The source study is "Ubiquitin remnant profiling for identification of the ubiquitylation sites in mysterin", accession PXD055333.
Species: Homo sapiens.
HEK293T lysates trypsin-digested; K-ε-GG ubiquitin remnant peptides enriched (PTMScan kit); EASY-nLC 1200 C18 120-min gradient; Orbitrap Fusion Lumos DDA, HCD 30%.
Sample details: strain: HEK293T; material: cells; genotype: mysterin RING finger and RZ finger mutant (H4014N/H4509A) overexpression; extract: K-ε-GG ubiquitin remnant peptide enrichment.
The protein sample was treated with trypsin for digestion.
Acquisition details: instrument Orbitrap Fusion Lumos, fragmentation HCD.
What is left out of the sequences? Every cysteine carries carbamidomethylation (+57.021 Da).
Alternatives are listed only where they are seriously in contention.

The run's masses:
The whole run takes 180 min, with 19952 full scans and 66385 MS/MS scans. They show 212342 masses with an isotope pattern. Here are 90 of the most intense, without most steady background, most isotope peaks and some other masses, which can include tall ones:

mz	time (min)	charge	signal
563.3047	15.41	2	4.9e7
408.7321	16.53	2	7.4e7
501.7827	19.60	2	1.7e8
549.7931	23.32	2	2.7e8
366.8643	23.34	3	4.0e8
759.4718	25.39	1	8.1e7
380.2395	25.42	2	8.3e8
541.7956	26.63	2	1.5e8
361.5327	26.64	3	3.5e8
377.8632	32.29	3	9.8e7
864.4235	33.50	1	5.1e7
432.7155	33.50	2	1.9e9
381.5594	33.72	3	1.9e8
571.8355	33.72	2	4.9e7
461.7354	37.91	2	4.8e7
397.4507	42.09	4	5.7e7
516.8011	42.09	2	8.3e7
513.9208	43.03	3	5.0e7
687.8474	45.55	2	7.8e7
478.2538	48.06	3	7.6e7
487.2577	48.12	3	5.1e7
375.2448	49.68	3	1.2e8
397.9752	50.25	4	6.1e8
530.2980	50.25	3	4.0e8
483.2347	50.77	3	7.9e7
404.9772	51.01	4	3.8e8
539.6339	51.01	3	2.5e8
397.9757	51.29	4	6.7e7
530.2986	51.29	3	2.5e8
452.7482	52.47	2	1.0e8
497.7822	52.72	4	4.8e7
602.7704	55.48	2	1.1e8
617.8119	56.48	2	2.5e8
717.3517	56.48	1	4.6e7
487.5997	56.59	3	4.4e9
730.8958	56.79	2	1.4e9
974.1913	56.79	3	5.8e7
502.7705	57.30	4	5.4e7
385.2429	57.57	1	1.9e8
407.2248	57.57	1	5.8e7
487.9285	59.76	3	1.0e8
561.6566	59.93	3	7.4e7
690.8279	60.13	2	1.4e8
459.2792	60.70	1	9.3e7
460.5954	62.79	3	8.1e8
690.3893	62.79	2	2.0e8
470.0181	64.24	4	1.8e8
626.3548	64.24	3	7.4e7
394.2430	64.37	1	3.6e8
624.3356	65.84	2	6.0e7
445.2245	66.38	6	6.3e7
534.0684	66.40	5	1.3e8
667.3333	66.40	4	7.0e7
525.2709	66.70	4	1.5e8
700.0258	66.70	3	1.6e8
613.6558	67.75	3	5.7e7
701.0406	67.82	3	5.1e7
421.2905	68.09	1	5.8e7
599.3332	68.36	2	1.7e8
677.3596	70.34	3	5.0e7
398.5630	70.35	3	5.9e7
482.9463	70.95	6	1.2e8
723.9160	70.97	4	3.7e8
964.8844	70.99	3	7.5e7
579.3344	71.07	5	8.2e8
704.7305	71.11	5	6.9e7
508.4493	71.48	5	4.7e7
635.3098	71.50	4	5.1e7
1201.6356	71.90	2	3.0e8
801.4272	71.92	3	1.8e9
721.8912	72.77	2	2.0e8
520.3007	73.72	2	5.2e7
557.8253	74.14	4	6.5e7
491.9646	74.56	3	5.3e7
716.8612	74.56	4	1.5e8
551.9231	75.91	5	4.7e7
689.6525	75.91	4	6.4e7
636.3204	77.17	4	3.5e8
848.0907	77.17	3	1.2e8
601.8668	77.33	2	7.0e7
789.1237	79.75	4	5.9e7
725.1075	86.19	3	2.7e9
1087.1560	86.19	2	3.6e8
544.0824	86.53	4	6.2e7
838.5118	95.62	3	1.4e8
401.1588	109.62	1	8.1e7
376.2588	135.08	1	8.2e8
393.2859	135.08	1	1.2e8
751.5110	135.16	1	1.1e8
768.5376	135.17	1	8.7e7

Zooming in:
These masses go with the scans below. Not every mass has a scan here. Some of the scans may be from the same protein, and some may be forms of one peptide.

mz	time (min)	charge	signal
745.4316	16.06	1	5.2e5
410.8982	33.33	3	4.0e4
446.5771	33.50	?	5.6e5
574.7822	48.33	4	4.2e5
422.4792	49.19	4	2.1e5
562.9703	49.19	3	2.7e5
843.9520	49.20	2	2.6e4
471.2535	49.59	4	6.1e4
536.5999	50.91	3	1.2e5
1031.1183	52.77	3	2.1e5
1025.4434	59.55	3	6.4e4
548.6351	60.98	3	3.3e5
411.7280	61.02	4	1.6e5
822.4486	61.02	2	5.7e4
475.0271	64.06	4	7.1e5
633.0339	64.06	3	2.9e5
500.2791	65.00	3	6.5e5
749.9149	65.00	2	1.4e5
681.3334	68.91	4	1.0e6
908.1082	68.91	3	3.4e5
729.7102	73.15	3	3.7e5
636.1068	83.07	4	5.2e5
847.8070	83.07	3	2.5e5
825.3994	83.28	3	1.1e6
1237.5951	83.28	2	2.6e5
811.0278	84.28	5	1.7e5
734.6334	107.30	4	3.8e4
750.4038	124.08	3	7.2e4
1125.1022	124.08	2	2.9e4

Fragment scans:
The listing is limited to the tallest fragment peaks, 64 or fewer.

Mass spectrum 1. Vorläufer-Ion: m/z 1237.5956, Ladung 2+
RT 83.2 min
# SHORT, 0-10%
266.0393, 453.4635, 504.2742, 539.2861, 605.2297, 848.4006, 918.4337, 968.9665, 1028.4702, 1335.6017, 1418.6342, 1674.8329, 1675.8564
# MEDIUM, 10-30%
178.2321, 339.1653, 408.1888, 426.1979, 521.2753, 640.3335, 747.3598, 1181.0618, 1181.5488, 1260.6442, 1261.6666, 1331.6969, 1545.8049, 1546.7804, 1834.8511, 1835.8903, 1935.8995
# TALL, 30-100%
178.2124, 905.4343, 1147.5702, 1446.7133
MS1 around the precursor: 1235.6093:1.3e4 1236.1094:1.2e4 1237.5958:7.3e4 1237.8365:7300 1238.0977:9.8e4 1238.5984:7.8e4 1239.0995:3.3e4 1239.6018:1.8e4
Candidate: [-17.0265]-QVQSLTCEVDALK[+114.0429]GTNESLER [99%]
Peak assignments: 905.4343 = y8+, 1147.5702 = y9+, 1446.7133 = y12+, 408.1888 = b4-H2O+, 640.3335 = b6+, 1331.6969 = y11+, 1260.6442 = y10+, 521.2753 = b5-H2O+, 1834.8511 = y15+, 426.1979 = b4+, 1545.8049 = y13+, 339.1653 = b3+, 1935.8995 = y16+, 747.3598 = y6+, 1028.4702 = b9+, 1674.8329 = y14+, 848.4006 = y7+, 504.2742 = y4+, 539.2861 = b5+

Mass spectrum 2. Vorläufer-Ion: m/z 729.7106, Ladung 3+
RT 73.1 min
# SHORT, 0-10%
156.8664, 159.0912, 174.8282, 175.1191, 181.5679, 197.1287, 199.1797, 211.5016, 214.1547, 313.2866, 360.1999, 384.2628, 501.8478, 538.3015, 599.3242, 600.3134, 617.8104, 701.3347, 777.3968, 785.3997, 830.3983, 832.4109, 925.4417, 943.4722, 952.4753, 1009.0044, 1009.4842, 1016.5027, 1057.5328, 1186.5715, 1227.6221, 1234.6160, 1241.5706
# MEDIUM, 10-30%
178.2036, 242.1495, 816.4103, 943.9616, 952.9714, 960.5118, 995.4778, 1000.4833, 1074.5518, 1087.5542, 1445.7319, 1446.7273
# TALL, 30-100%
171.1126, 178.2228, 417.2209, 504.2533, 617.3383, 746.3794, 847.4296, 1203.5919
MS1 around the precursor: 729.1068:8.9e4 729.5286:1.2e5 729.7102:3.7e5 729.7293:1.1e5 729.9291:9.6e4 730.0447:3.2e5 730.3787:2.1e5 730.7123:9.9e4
Candidate: VALGNTWK[+114.0429]ENLTELSGGQR [99%]
Peak assignments: 847.4296 = y8+, 504.2533 = y5+, 746.3794 = y7+, 617.3383 = y6+, 417.2209 = y4+, 1203.5919 = y11+, 171.1126 = b2+, 960.5118 = y9+, 1074.5518 = y10+, 952.9714 = y16++ isotope, 242.1495 = ALG internal, 816.4103 = y13++, 1000.4833 = y17-NH3++, 1446.7273 = y12+ isotope, 1445.7319 = y12+, 943.9616 = y16-NH3++, 952.4753 = y16++, 599.3242 = y6-H2O+, 1227.6221 = b10+, 1009.0044 = y17++, 175.1191 = y1+, 1057.5328 = y10-NH3+, 1186.5715 = y11-NH3+, 159.0912 = Imm-W, 830.3983 = y8-NH3+, 538.3015 = b6-H2O+, 600.3134 = y6-NH3+, 360.1999 = y3+

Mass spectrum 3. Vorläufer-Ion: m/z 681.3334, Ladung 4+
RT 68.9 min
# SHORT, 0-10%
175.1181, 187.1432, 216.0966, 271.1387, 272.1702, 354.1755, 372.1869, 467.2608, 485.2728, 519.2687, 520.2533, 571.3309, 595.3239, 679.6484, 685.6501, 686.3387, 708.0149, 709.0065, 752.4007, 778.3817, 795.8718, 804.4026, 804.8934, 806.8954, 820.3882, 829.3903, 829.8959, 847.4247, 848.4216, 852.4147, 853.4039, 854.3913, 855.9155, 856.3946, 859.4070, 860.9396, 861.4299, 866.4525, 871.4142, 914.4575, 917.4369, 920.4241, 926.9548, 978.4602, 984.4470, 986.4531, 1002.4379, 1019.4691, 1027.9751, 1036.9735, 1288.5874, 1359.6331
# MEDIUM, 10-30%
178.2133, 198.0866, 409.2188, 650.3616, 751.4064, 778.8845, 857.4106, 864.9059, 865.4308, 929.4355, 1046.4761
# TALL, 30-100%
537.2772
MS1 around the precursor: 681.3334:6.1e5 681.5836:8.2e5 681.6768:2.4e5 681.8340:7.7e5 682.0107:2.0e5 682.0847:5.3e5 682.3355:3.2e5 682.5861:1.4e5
Candidate: EK[+114.0429]LQEEMLQREEAENTLQSFR [99%]
Peak assignments: 537.2772 = y4+, 650.3616 = y5+, 409.2188 = y3+, 929.4355 = b14++, 751.4064 = y6+, 864.9059 = b13++, 198.0866 = NT-H2O internal, 1046.4761 = y17-H2O++, 829.8959 = b12++ isotope, 986.4531 = b15++, 467.2608 = b3-H2O+, 520.2533 = y4-NH3+, 871.4142 = b6+, 917.4369 = y15-H2O++, 519.2687 = y4-H2O+, 354.1755 = b2-H2O+, 175.1181 = y1+, 1027.9751 = b16-H2O++, 920.4241 = b14-H2O++, 848.4216 = y7-NH3+, 853.4039 = b6-H2O+, 855.9155 = b13-H2O++, 852.4147 = y14-NH3++, 860.9396 = y14++, 372.1869 = b2+, 1036.9735 = b16++, 829.3903 = b12++, 216.0966 = NT internal, 595.3239 = b4-H2O+, 485.2728 = b3+, 820.3882 = b12-H2O++, 1002.4379 = b7+, 984.4470 = b7-H2O+, 856.3946 = b13-NH3++, 795.8718 = y13-NH3++, 804.4026 = y13++, 854.3913 = b6-NH3+

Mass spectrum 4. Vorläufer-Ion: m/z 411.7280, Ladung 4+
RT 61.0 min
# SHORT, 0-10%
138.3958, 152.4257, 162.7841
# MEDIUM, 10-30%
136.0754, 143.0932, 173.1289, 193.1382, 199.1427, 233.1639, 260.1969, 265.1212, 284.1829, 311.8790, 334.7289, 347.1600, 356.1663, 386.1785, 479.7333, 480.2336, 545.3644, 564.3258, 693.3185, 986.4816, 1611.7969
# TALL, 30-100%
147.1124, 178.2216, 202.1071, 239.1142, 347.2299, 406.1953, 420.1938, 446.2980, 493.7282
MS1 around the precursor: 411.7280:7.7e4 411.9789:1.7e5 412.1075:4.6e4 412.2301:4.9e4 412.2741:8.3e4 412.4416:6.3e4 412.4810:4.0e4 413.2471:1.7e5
Candidate: THFTHSQFIVVSLK [99%]
Peak assignments: 420.1938 = b7++, 347.2299 = y3+, 493.7282 = b8++, 446.2980 = y4+, 147.1124 = y1+, 239.1142 = b2+, 260.1969 = y2+, 347.1600 = b6-H2O++, 545.3644 = y5+, 356.1663 = b6++, 199.1427 = VV internal, 386.1785 = b3+

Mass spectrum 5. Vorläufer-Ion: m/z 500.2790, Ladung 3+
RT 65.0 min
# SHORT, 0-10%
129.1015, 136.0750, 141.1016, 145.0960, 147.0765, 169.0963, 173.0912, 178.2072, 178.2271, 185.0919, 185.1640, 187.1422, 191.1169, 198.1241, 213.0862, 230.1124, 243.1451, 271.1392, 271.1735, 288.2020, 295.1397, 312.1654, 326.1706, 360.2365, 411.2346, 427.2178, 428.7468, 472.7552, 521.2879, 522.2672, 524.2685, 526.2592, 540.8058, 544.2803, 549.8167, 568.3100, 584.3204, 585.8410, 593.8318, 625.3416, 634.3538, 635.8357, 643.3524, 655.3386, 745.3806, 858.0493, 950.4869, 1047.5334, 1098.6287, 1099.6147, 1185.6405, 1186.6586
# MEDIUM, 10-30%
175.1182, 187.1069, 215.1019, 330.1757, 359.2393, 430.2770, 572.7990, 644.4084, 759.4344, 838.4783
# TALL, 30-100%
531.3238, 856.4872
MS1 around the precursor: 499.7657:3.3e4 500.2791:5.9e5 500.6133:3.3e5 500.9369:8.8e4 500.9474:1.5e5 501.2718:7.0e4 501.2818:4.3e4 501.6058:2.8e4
Candidate: VDVSK[+114.0429]PDLTAALR [99%]
Peak assignments: 856.4872 = y8+, 531.3238 = y5+, 430.2770 = y4+, 215.1019 = b2+, 187.1069 = a2+, 644.4084 = y6+, 838.4783 = y8-H2O+, 359.2393 = y3+, 759.4344 = y7+, 330.1757 = SK[+114.0429] internal, 175.1182 = y1+, 549.8167 = y9++, 428.7468 = y8++, 288.2020 = y2+, 213.0862 = PD internal, 312.1654 = SK[+114.0429]-H2O internal, 540.8058 = y9-H2O++, 950.4869 = b8-H2O+, 634.3538 = y11-NH3++, 271.1735 = y2-NH3+, 185.0919 = PD-CO internal, 568.3100 = K[+114.0429]PDL internal, 326.1706 = PDL internal, 1098.6287 = y9+, 145.0960 = TA-CO internal, 427.2178 = PDLT internal, 584.3204 = y10-H2O++, 173.0912 = TA internal

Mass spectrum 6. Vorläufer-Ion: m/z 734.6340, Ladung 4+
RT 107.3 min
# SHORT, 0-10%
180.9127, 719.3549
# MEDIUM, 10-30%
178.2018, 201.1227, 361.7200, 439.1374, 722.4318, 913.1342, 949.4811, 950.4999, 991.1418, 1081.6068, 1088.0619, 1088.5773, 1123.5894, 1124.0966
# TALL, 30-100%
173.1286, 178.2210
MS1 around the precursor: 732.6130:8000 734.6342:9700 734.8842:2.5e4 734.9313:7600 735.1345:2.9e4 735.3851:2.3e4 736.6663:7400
Candidate: SIMSSAIAYLCGHLHTLGGLMPVLHTR [60%]
Peak assignments: 173.1286 = a2+, 722.4318 = y6+, 1124.0966 = y20++ isotope, 201.1227 = b2+, 361.7200 = y6++, 1088.0619 = y19++, 1123.5894 = y20++

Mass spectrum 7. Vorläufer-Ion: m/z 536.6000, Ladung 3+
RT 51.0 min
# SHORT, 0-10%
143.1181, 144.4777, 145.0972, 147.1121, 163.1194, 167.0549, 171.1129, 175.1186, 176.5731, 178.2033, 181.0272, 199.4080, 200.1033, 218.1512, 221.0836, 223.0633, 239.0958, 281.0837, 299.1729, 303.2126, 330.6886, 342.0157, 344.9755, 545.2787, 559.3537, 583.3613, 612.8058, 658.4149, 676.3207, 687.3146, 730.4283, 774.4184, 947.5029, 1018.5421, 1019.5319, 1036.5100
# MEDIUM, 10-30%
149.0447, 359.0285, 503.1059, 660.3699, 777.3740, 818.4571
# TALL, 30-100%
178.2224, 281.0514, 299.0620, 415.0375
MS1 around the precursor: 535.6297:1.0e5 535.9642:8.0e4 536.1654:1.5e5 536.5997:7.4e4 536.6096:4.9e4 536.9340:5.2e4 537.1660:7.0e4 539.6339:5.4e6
Candidate: VAQLCDFNPK[+114.0429]SSK [75%]; else VAQLCDFNPKSSK[+114.0429] [15%]
Peak assignments (first sequence): 660.3699 = y5+, 1036.5100 = y8+, 299.1729 = b3+, 330.6886 = y5++, 147.1121 = y1+, 171.1129 = b2+, 774.4184 = y6+, 687.3146 = b6+, 143.1181 = a2+

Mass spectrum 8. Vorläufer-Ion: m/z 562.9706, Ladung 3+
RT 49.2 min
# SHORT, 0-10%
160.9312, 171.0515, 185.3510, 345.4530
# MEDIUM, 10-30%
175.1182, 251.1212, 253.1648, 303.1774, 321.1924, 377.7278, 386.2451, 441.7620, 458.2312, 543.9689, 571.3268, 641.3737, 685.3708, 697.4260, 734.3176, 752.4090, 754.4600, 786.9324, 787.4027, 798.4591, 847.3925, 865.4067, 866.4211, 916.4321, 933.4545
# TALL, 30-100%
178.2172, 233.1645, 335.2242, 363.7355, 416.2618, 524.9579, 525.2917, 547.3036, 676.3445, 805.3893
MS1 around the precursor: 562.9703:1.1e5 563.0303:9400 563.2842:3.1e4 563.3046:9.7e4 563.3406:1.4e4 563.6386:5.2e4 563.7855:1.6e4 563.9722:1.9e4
Candidate: LREK[+114.0429]LQEEMLQR [99%]
Peak assignments: 805.3893 = y6+, 676.3445 = y5+, 416.2618 = y3+, 547.3036 = y4+, 933.4545 = y7+, 175.1182 = y1+, 754.4600 = b5+, 641.3737 = b4+, 441.7620 = b6++, 787.4027 = y11++, 303.1774 = y2+, 321.1924 = b4++, 377.7278 = b5++, 253.1648 = b2-NH3+

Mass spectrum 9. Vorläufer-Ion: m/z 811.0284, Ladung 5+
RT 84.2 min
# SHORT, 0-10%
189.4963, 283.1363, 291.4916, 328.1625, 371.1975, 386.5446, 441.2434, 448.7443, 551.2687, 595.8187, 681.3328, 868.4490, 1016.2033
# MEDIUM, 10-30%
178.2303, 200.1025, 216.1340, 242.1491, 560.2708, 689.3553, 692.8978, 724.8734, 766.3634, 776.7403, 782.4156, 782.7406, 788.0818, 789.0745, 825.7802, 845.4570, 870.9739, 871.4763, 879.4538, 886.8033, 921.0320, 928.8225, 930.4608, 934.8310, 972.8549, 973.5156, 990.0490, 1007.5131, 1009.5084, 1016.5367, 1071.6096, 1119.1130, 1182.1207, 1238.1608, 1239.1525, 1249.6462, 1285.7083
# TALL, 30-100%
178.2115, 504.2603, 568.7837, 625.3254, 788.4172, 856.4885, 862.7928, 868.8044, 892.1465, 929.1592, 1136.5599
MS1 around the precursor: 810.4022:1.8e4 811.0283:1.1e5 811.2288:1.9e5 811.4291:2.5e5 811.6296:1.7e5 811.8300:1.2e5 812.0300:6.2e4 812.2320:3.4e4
Candidate: KLHEEEIQELQAQIQEQHVQIDVDVSKPDLTAALR [90%]
Peak assignments: 856.4885 = y8+, 568.7837 = b9++, 892.1465 = y24+++, 1136.5599 = b9+, 625.3254 = b10++, 788.4172 = y21+++ isotope, 504.2603 = b8++, 825.7802 = y22+++, 879.4538 = b7+, 934.8310 = y25+++, 689.3553 = b11++, 1249.6462 = b10+, 724.8734 = b12++, 1007.5131 = b8+, 788.0818 = y21+++, 871.4763 = y16++ isotope, 692.8978 = y13++, 216.1340 = SK internal, 1071.6096 = y10+, 766.3634 = b6+, 870.9739 = y16++, 1238.1608 = y22++, 242.1491 = IQ internal, 845.4570 = b14++, 1285.7083 = y12+, 560.2708 = b9-NH3++, 200.1025 = QA internal, 868.4490 = y23+++, 328.1625 = QAQ internal, 441.2434 = LQAQ internal

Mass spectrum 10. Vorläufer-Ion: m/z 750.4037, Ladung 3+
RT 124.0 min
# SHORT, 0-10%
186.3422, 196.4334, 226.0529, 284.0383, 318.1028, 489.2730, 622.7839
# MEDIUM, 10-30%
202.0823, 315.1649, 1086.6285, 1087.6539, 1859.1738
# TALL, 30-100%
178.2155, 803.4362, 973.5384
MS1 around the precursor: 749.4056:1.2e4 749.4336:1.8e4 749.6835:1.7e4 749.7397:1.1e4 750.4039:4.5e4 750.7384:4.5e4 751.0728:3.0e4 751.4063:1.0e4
Candidate: SNILDSICFLLGISNLSQVR [90%]
Peak assignments: 973.5384 = y9+, 803.4362 = y7+, 202.0823 = b2+, 1086.6285 = y10+, 315.1649 = b3+, 489.2730 = y4+

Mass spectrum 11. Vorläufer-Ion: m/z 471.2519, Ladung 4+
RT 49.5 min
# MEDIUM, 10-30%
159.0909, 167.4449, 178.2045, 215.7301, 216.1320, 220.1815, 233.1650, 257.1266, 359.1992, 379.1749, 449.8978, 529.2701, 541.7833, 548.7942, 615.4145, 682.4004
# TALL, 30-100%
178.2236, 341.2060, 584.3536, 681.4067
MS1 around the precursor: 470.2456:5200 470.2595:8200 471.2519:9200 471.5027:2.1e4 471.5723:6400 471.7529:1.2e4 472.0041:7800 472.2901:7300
Candidate: LGETQK[+114.0429]AMLDPPKPSR [90%]
Peak assignments: 341.2060 = y6++, 681.4067 = y6+, 584.3536 = y5+, 359.1992 = y3+, 529.2701 = b5+

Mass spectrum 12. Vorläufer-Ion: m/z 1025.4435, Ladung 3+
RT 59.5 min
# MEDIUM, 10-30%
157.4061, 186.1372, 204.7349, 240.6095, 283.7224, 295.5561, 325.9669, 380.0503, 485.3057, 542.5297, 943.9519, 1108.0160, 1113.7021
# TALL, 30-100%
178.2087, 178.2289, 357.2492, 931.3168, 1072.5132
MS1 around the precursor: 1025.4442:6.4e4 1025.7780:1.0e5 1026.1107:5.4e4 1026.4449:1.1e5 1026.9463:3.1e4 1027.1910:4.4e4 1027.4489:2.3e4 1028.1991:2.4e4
Candidate: [-17.0265]-QSCEEENAGAEDQDGEGEGSK[+114.0429]TALQPLK [60%]
Peak assignments: 1072.5132 = y20++, 931.3168 = b8+, 357.2492 = y3+, 943.9519 = y17++, 1108.0160 = y21++, 485.3057 = y4+

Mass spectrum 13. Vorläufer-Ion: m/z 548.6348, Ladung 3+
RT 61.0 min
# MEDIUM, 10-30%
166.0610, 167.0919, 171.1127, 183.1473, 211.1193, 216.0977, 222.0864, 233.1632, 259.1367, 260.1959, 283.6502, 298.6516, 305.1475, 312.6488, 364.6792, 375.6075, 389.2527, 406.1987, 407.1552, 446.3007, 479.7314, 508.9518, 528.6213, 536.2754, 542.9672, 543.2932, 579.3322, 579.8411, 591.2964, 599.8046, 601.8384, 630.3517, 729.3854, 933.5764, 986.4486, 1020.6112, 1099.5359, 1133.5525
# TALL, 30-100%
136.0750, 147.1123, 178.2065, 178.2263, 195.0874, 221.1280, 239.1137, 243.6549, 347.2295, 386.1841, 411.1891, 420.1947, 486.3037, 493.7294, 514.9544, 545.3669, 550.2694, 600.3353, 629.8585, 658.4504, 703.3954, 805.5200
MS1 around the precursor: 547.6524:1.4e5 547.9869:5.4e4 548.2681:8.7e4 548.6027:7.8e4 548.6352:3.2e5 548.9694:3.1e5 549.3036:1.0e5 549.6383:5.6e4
Same neutral mass as scan 4, in a different charge state and at about the same time. Recurring here: scan 4's b3+, b7++, b8++, y1+, y2+, y3+, y4+ and y5+.
Candidate: THFTHSQFIVVSLK [99%]
Peak assignments: 239.1137 = b2+, 493.7294 = b8++, 805.5200 = y7+, 550.2694 = b9++, 545.3669 = y5+, 147.1123 = y1+, 703.3954 = y12++, 514.9544 = y13+++, 658.4504 = y6+, 420.1947 = b7++, 347.2295 = y3+, 411.1891 = b7-H2O++, 386.1841 = b3+, 629.8585 = y11++, 933.5764 = y8+, 1020.6112 = y9+, 599.8046 = b10++, 446.3007 = y4+, 986.4486 = b8+, 1099.5359 = b9+, 312.6488 = b5++, 542.9672 = p-NH3+++, 216.0977 = SQ internal, 211.1193 = a2+, 591.2964 = b10-NH3++, 579.3322 = y10++, 260.1959 = y2+

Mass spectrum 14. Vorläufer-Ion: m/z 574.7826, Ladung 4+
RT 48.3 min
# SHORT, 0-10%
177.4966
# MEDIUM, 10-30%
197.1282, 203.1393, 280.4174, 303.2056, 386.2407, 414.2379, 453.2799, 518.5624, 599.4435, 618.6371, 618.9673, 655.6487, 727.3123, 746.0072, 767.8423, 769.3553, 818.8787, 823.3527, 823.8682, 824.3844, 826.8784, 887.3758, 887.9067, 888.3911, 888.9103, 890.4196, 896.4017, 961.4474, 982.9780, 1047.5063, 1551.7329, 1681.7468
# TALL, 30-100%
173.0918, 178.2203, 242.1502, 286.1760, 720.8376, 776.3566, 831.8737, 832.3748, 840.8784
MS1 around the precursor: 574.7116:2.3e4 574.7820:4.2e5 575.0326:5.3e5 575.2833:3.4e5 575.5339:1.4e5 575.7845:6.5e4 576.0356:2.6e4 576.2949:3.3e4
Candidate: TALQPLK[+114.0429]HSDSKEDDGQEIA [50%]; else TALQPLKHSDSK[+114.0429]EDDGQEIA [40%]
Peak assignments (first sequence): 173.0918 = b2+, 286.1760 = b3+, 982.9780 = b17++, 1047.5063 = b18++, 414.2379 = b4+, 890.4196 = b15++, 655.6487 = b17+++, 386.2407 = a4+, 453.2799 = PLK[+114.0429] internal, 203.1393 = y2+

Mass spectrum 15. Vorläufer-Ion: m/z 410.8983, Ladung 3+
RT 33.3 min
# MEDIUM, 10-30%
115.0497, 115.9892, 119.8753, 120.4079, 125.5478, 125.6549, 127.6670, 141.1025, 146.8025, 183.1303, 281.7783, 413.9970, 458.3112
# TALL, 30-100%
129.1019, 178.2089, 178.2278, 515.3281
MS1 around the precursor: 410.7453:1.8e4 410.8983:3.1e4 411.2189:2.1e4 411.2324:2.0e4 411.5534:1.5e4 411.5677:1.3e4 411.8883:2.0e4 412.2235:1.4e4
Candidate: KDK[+114.0429]ETGGILR [50%]; else K[+114.0429]DKETGGILR [5%]
Peak assignments (first sequence): 515.3281 = y5+, 458.3112 = y4+

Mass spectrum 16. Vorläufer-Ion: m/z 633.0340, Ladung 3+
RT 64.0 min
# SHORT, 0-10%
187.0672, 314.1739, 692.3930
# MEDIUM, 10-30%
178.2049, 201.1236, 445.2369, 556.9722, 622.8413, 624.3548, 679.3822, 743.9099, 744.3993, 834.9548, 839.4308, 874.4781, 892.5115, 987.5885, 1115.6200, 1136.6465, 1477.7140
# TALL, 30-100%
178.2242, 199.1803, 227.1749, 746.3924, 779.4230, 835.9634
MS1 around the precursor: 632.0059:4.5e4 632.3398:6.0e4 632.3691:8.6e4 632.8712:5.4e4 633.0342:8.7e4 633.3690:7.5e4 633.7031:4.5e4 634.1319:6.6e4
Candidate: ILLAELEQLKGQGK[+114.0429]SR [98%]
Peak assignments: 835.9634 = y14++, 779.4230 = y13++, 199.1803 = a2+, 746.3924 = y6+, 227.1749 = b2+, 743.9099 = y12++, 892.5115 = y15++, 679.3822 = y11++, 622.8413 = y10++, 874.4781 = y7+, 987.5885 = y8+, 1115.6200 = y9+, 314.1739 = LAE internal

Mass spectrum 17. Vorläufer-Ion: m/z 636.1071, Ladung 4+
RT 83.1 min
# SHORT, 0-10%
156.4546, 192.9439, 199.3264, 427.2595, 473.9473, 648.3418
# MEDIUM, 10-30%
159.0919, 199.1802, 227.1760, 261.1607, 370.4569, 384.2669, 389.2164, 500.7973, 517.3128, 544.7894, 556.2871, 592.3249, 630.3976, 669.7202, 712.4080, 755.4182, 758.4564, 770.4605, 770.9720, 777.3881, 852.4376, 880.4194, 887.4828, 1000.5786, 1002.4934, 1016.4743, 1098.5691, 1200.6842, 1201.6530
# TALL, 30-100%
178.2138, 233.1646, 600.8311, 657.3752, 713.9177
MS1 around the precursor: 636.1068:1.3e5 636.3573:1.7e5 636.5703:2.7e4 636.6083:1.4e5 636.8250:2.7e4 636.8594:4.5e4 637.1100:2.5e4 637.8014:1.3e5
Candidate: FLEQQNK[+114.0429]ILLAELEQLKGQGK [99%]
Peak assignments: 713.9177 = y13++, 600.8311 = y11++, 657.3752 = y12++, 233.1646 = a2+, 887.4828 = y8+, 261.1607 = b2+, 389.2164 = y4+, 1000.5786 = y9+, 199.1802 = IL-CO internal, 227.1760 = IL internal, 500.7973 = y9++, 1002.4934 = b7+, 770.4605 = y14++, 1098.5691 = b8-NH3+, 517.3128 = y5+, 592.3249 = y11-NH3++, 630.3976 = y6+, 758.4564 = y7+, 427.2595 = LLAE internal

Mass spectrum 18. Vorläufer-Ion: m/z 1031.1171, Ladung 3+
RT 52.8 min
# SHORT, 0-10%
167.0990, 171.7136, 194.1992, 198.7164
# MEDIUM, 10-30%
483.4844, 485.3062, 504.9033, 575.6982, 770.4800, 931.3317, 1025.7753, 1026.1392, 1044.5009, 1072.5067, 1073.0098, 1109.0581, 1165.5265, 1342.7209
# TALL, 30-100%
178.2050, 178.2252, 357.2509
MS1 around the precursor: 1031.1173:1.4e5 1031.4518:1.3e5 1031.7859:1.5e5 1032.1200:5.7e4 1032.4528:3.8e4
Candidate: QSCEEENAGAEDQDGEGEGSK[+114.0429]TALQPLK [60%]
Peak assignments: 357.2509 = y3+, 1073.0098 = y20++ isotope, 1072.5067 = y20++, 1342.7209 = y12+, 485.3062 = y4+, 770.4800 = y7+

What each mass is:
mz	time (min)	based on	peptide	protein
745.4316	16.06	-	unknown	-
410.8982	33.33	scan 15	KDK[+114.0429]ETGGILR (uncertain)	SMC2, if the peptide is right
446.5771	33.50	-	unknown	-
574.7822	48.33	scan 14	TALQPLK[+114.0429]HSDSKEDDGQEIA (site uncertain)	CD276
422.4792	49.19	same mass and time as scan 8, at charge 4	LREK[+114.0429]LQEEMLQR	VIM
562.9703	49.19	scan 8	LREK[+114.0429]LQEEMLQR	VIM
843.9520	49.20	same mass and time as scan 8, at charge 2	LREK[+114.0429]LQEEMLQR	VIM
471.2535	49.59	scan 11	LGETQK[+114.0429]AMLDPPKPSR	RNF25
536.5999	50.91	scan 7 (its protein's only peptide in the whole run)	VAQLCDFNPK[+114.0429]SSK (site uncertain)	CLTB (rests on one peptide)
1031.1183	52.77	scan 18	QSCEEENAGAEDQDGEGEGSK[+114.0429]TALQPLK (uncertain)	CD276, if the peptide is right
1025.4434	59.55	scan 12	[-17.0265]-QSCEEENAGAEDQDGEGEGSK[+114.0429]TALQPLK (uncertain)	CD276, if the peptide is right
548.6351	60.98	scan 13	THFTHSQFIVVSLK	SMC2
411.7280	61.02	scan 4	THFTHSQFIVVSLK	SMC2
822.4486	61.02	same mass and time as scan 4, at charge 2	THFTHSQFIVVSLK	SMC2
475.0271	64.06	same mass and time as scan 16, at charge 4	ILLAELEQLKGQGK[+114.0429]SR	VIM
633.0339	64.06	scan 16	ILLAELEQLKGQGK[+114.0429]SR	VIM
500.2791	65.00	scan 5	VDVSK[+114.0429]PDLTAALR	VIM
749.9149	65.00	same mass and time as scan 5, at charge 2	VDVSK[+114.0429]PDLTAALR	VIM
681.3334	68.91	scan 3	EK[+114.0429]LQEEMLQREEAENTLQSFR	VIM
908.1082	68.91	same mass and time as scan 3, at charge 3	EK[+114.0429]LQEEMLQREEAENTLQSFR	VIM
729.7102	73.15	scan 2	VALGNTWK[+114.0429]ENLTELSGGQR	SMC2
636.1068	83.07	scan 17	FLEQQNK[+114.0429]ILLAELEQLKGQGK	VIM
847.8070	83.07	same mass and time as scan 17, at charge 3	FLEQQNK[+114.0429]ILLAELEQLKGQGK	VIM
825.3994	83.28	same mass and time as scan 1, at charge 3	[-17.0265]-QVQSLTCEVDALK[+114.0429]GTNESLER	VIM
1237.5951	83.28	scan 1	[-17.0265]-QVQSLTCEVDALK[+114.0429]GTNESLER	VIM
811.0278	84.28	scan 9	KLHEEEIQELQAQIQEQHVQIDVDVSKPDLTAALR	VIM
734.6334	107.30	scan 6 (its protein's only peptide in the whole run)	SIMSSAIAYLCGHLHTLGGLMPVLHTR (uncertain)	TMEM62, if the peptide is right (rests on one peptide)
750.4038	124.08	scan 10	SNILDSICFLLGISNLSQVR	SMC2
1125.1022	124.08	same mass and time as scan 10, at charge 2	SNILDSICFLLGISNLSQVR	SMC2

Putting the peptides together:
- Scans 1, 3, 5, 8, 9, 16 and 17: 7 peptides of Vimentin (VIM, P08670). These scans cover residues 123-145, 185-207, 236-270 and 322-342 of its 466 residues.
- Scans 2, 4, 10 and 13: 3 peptides of Structural maintenance of chromosomes protein 2 (SMC2, O95347). These scans cover residues 39-58, 1072-1090 and 1133-1146 of its 1197 residues. Scan 15 may belong here too.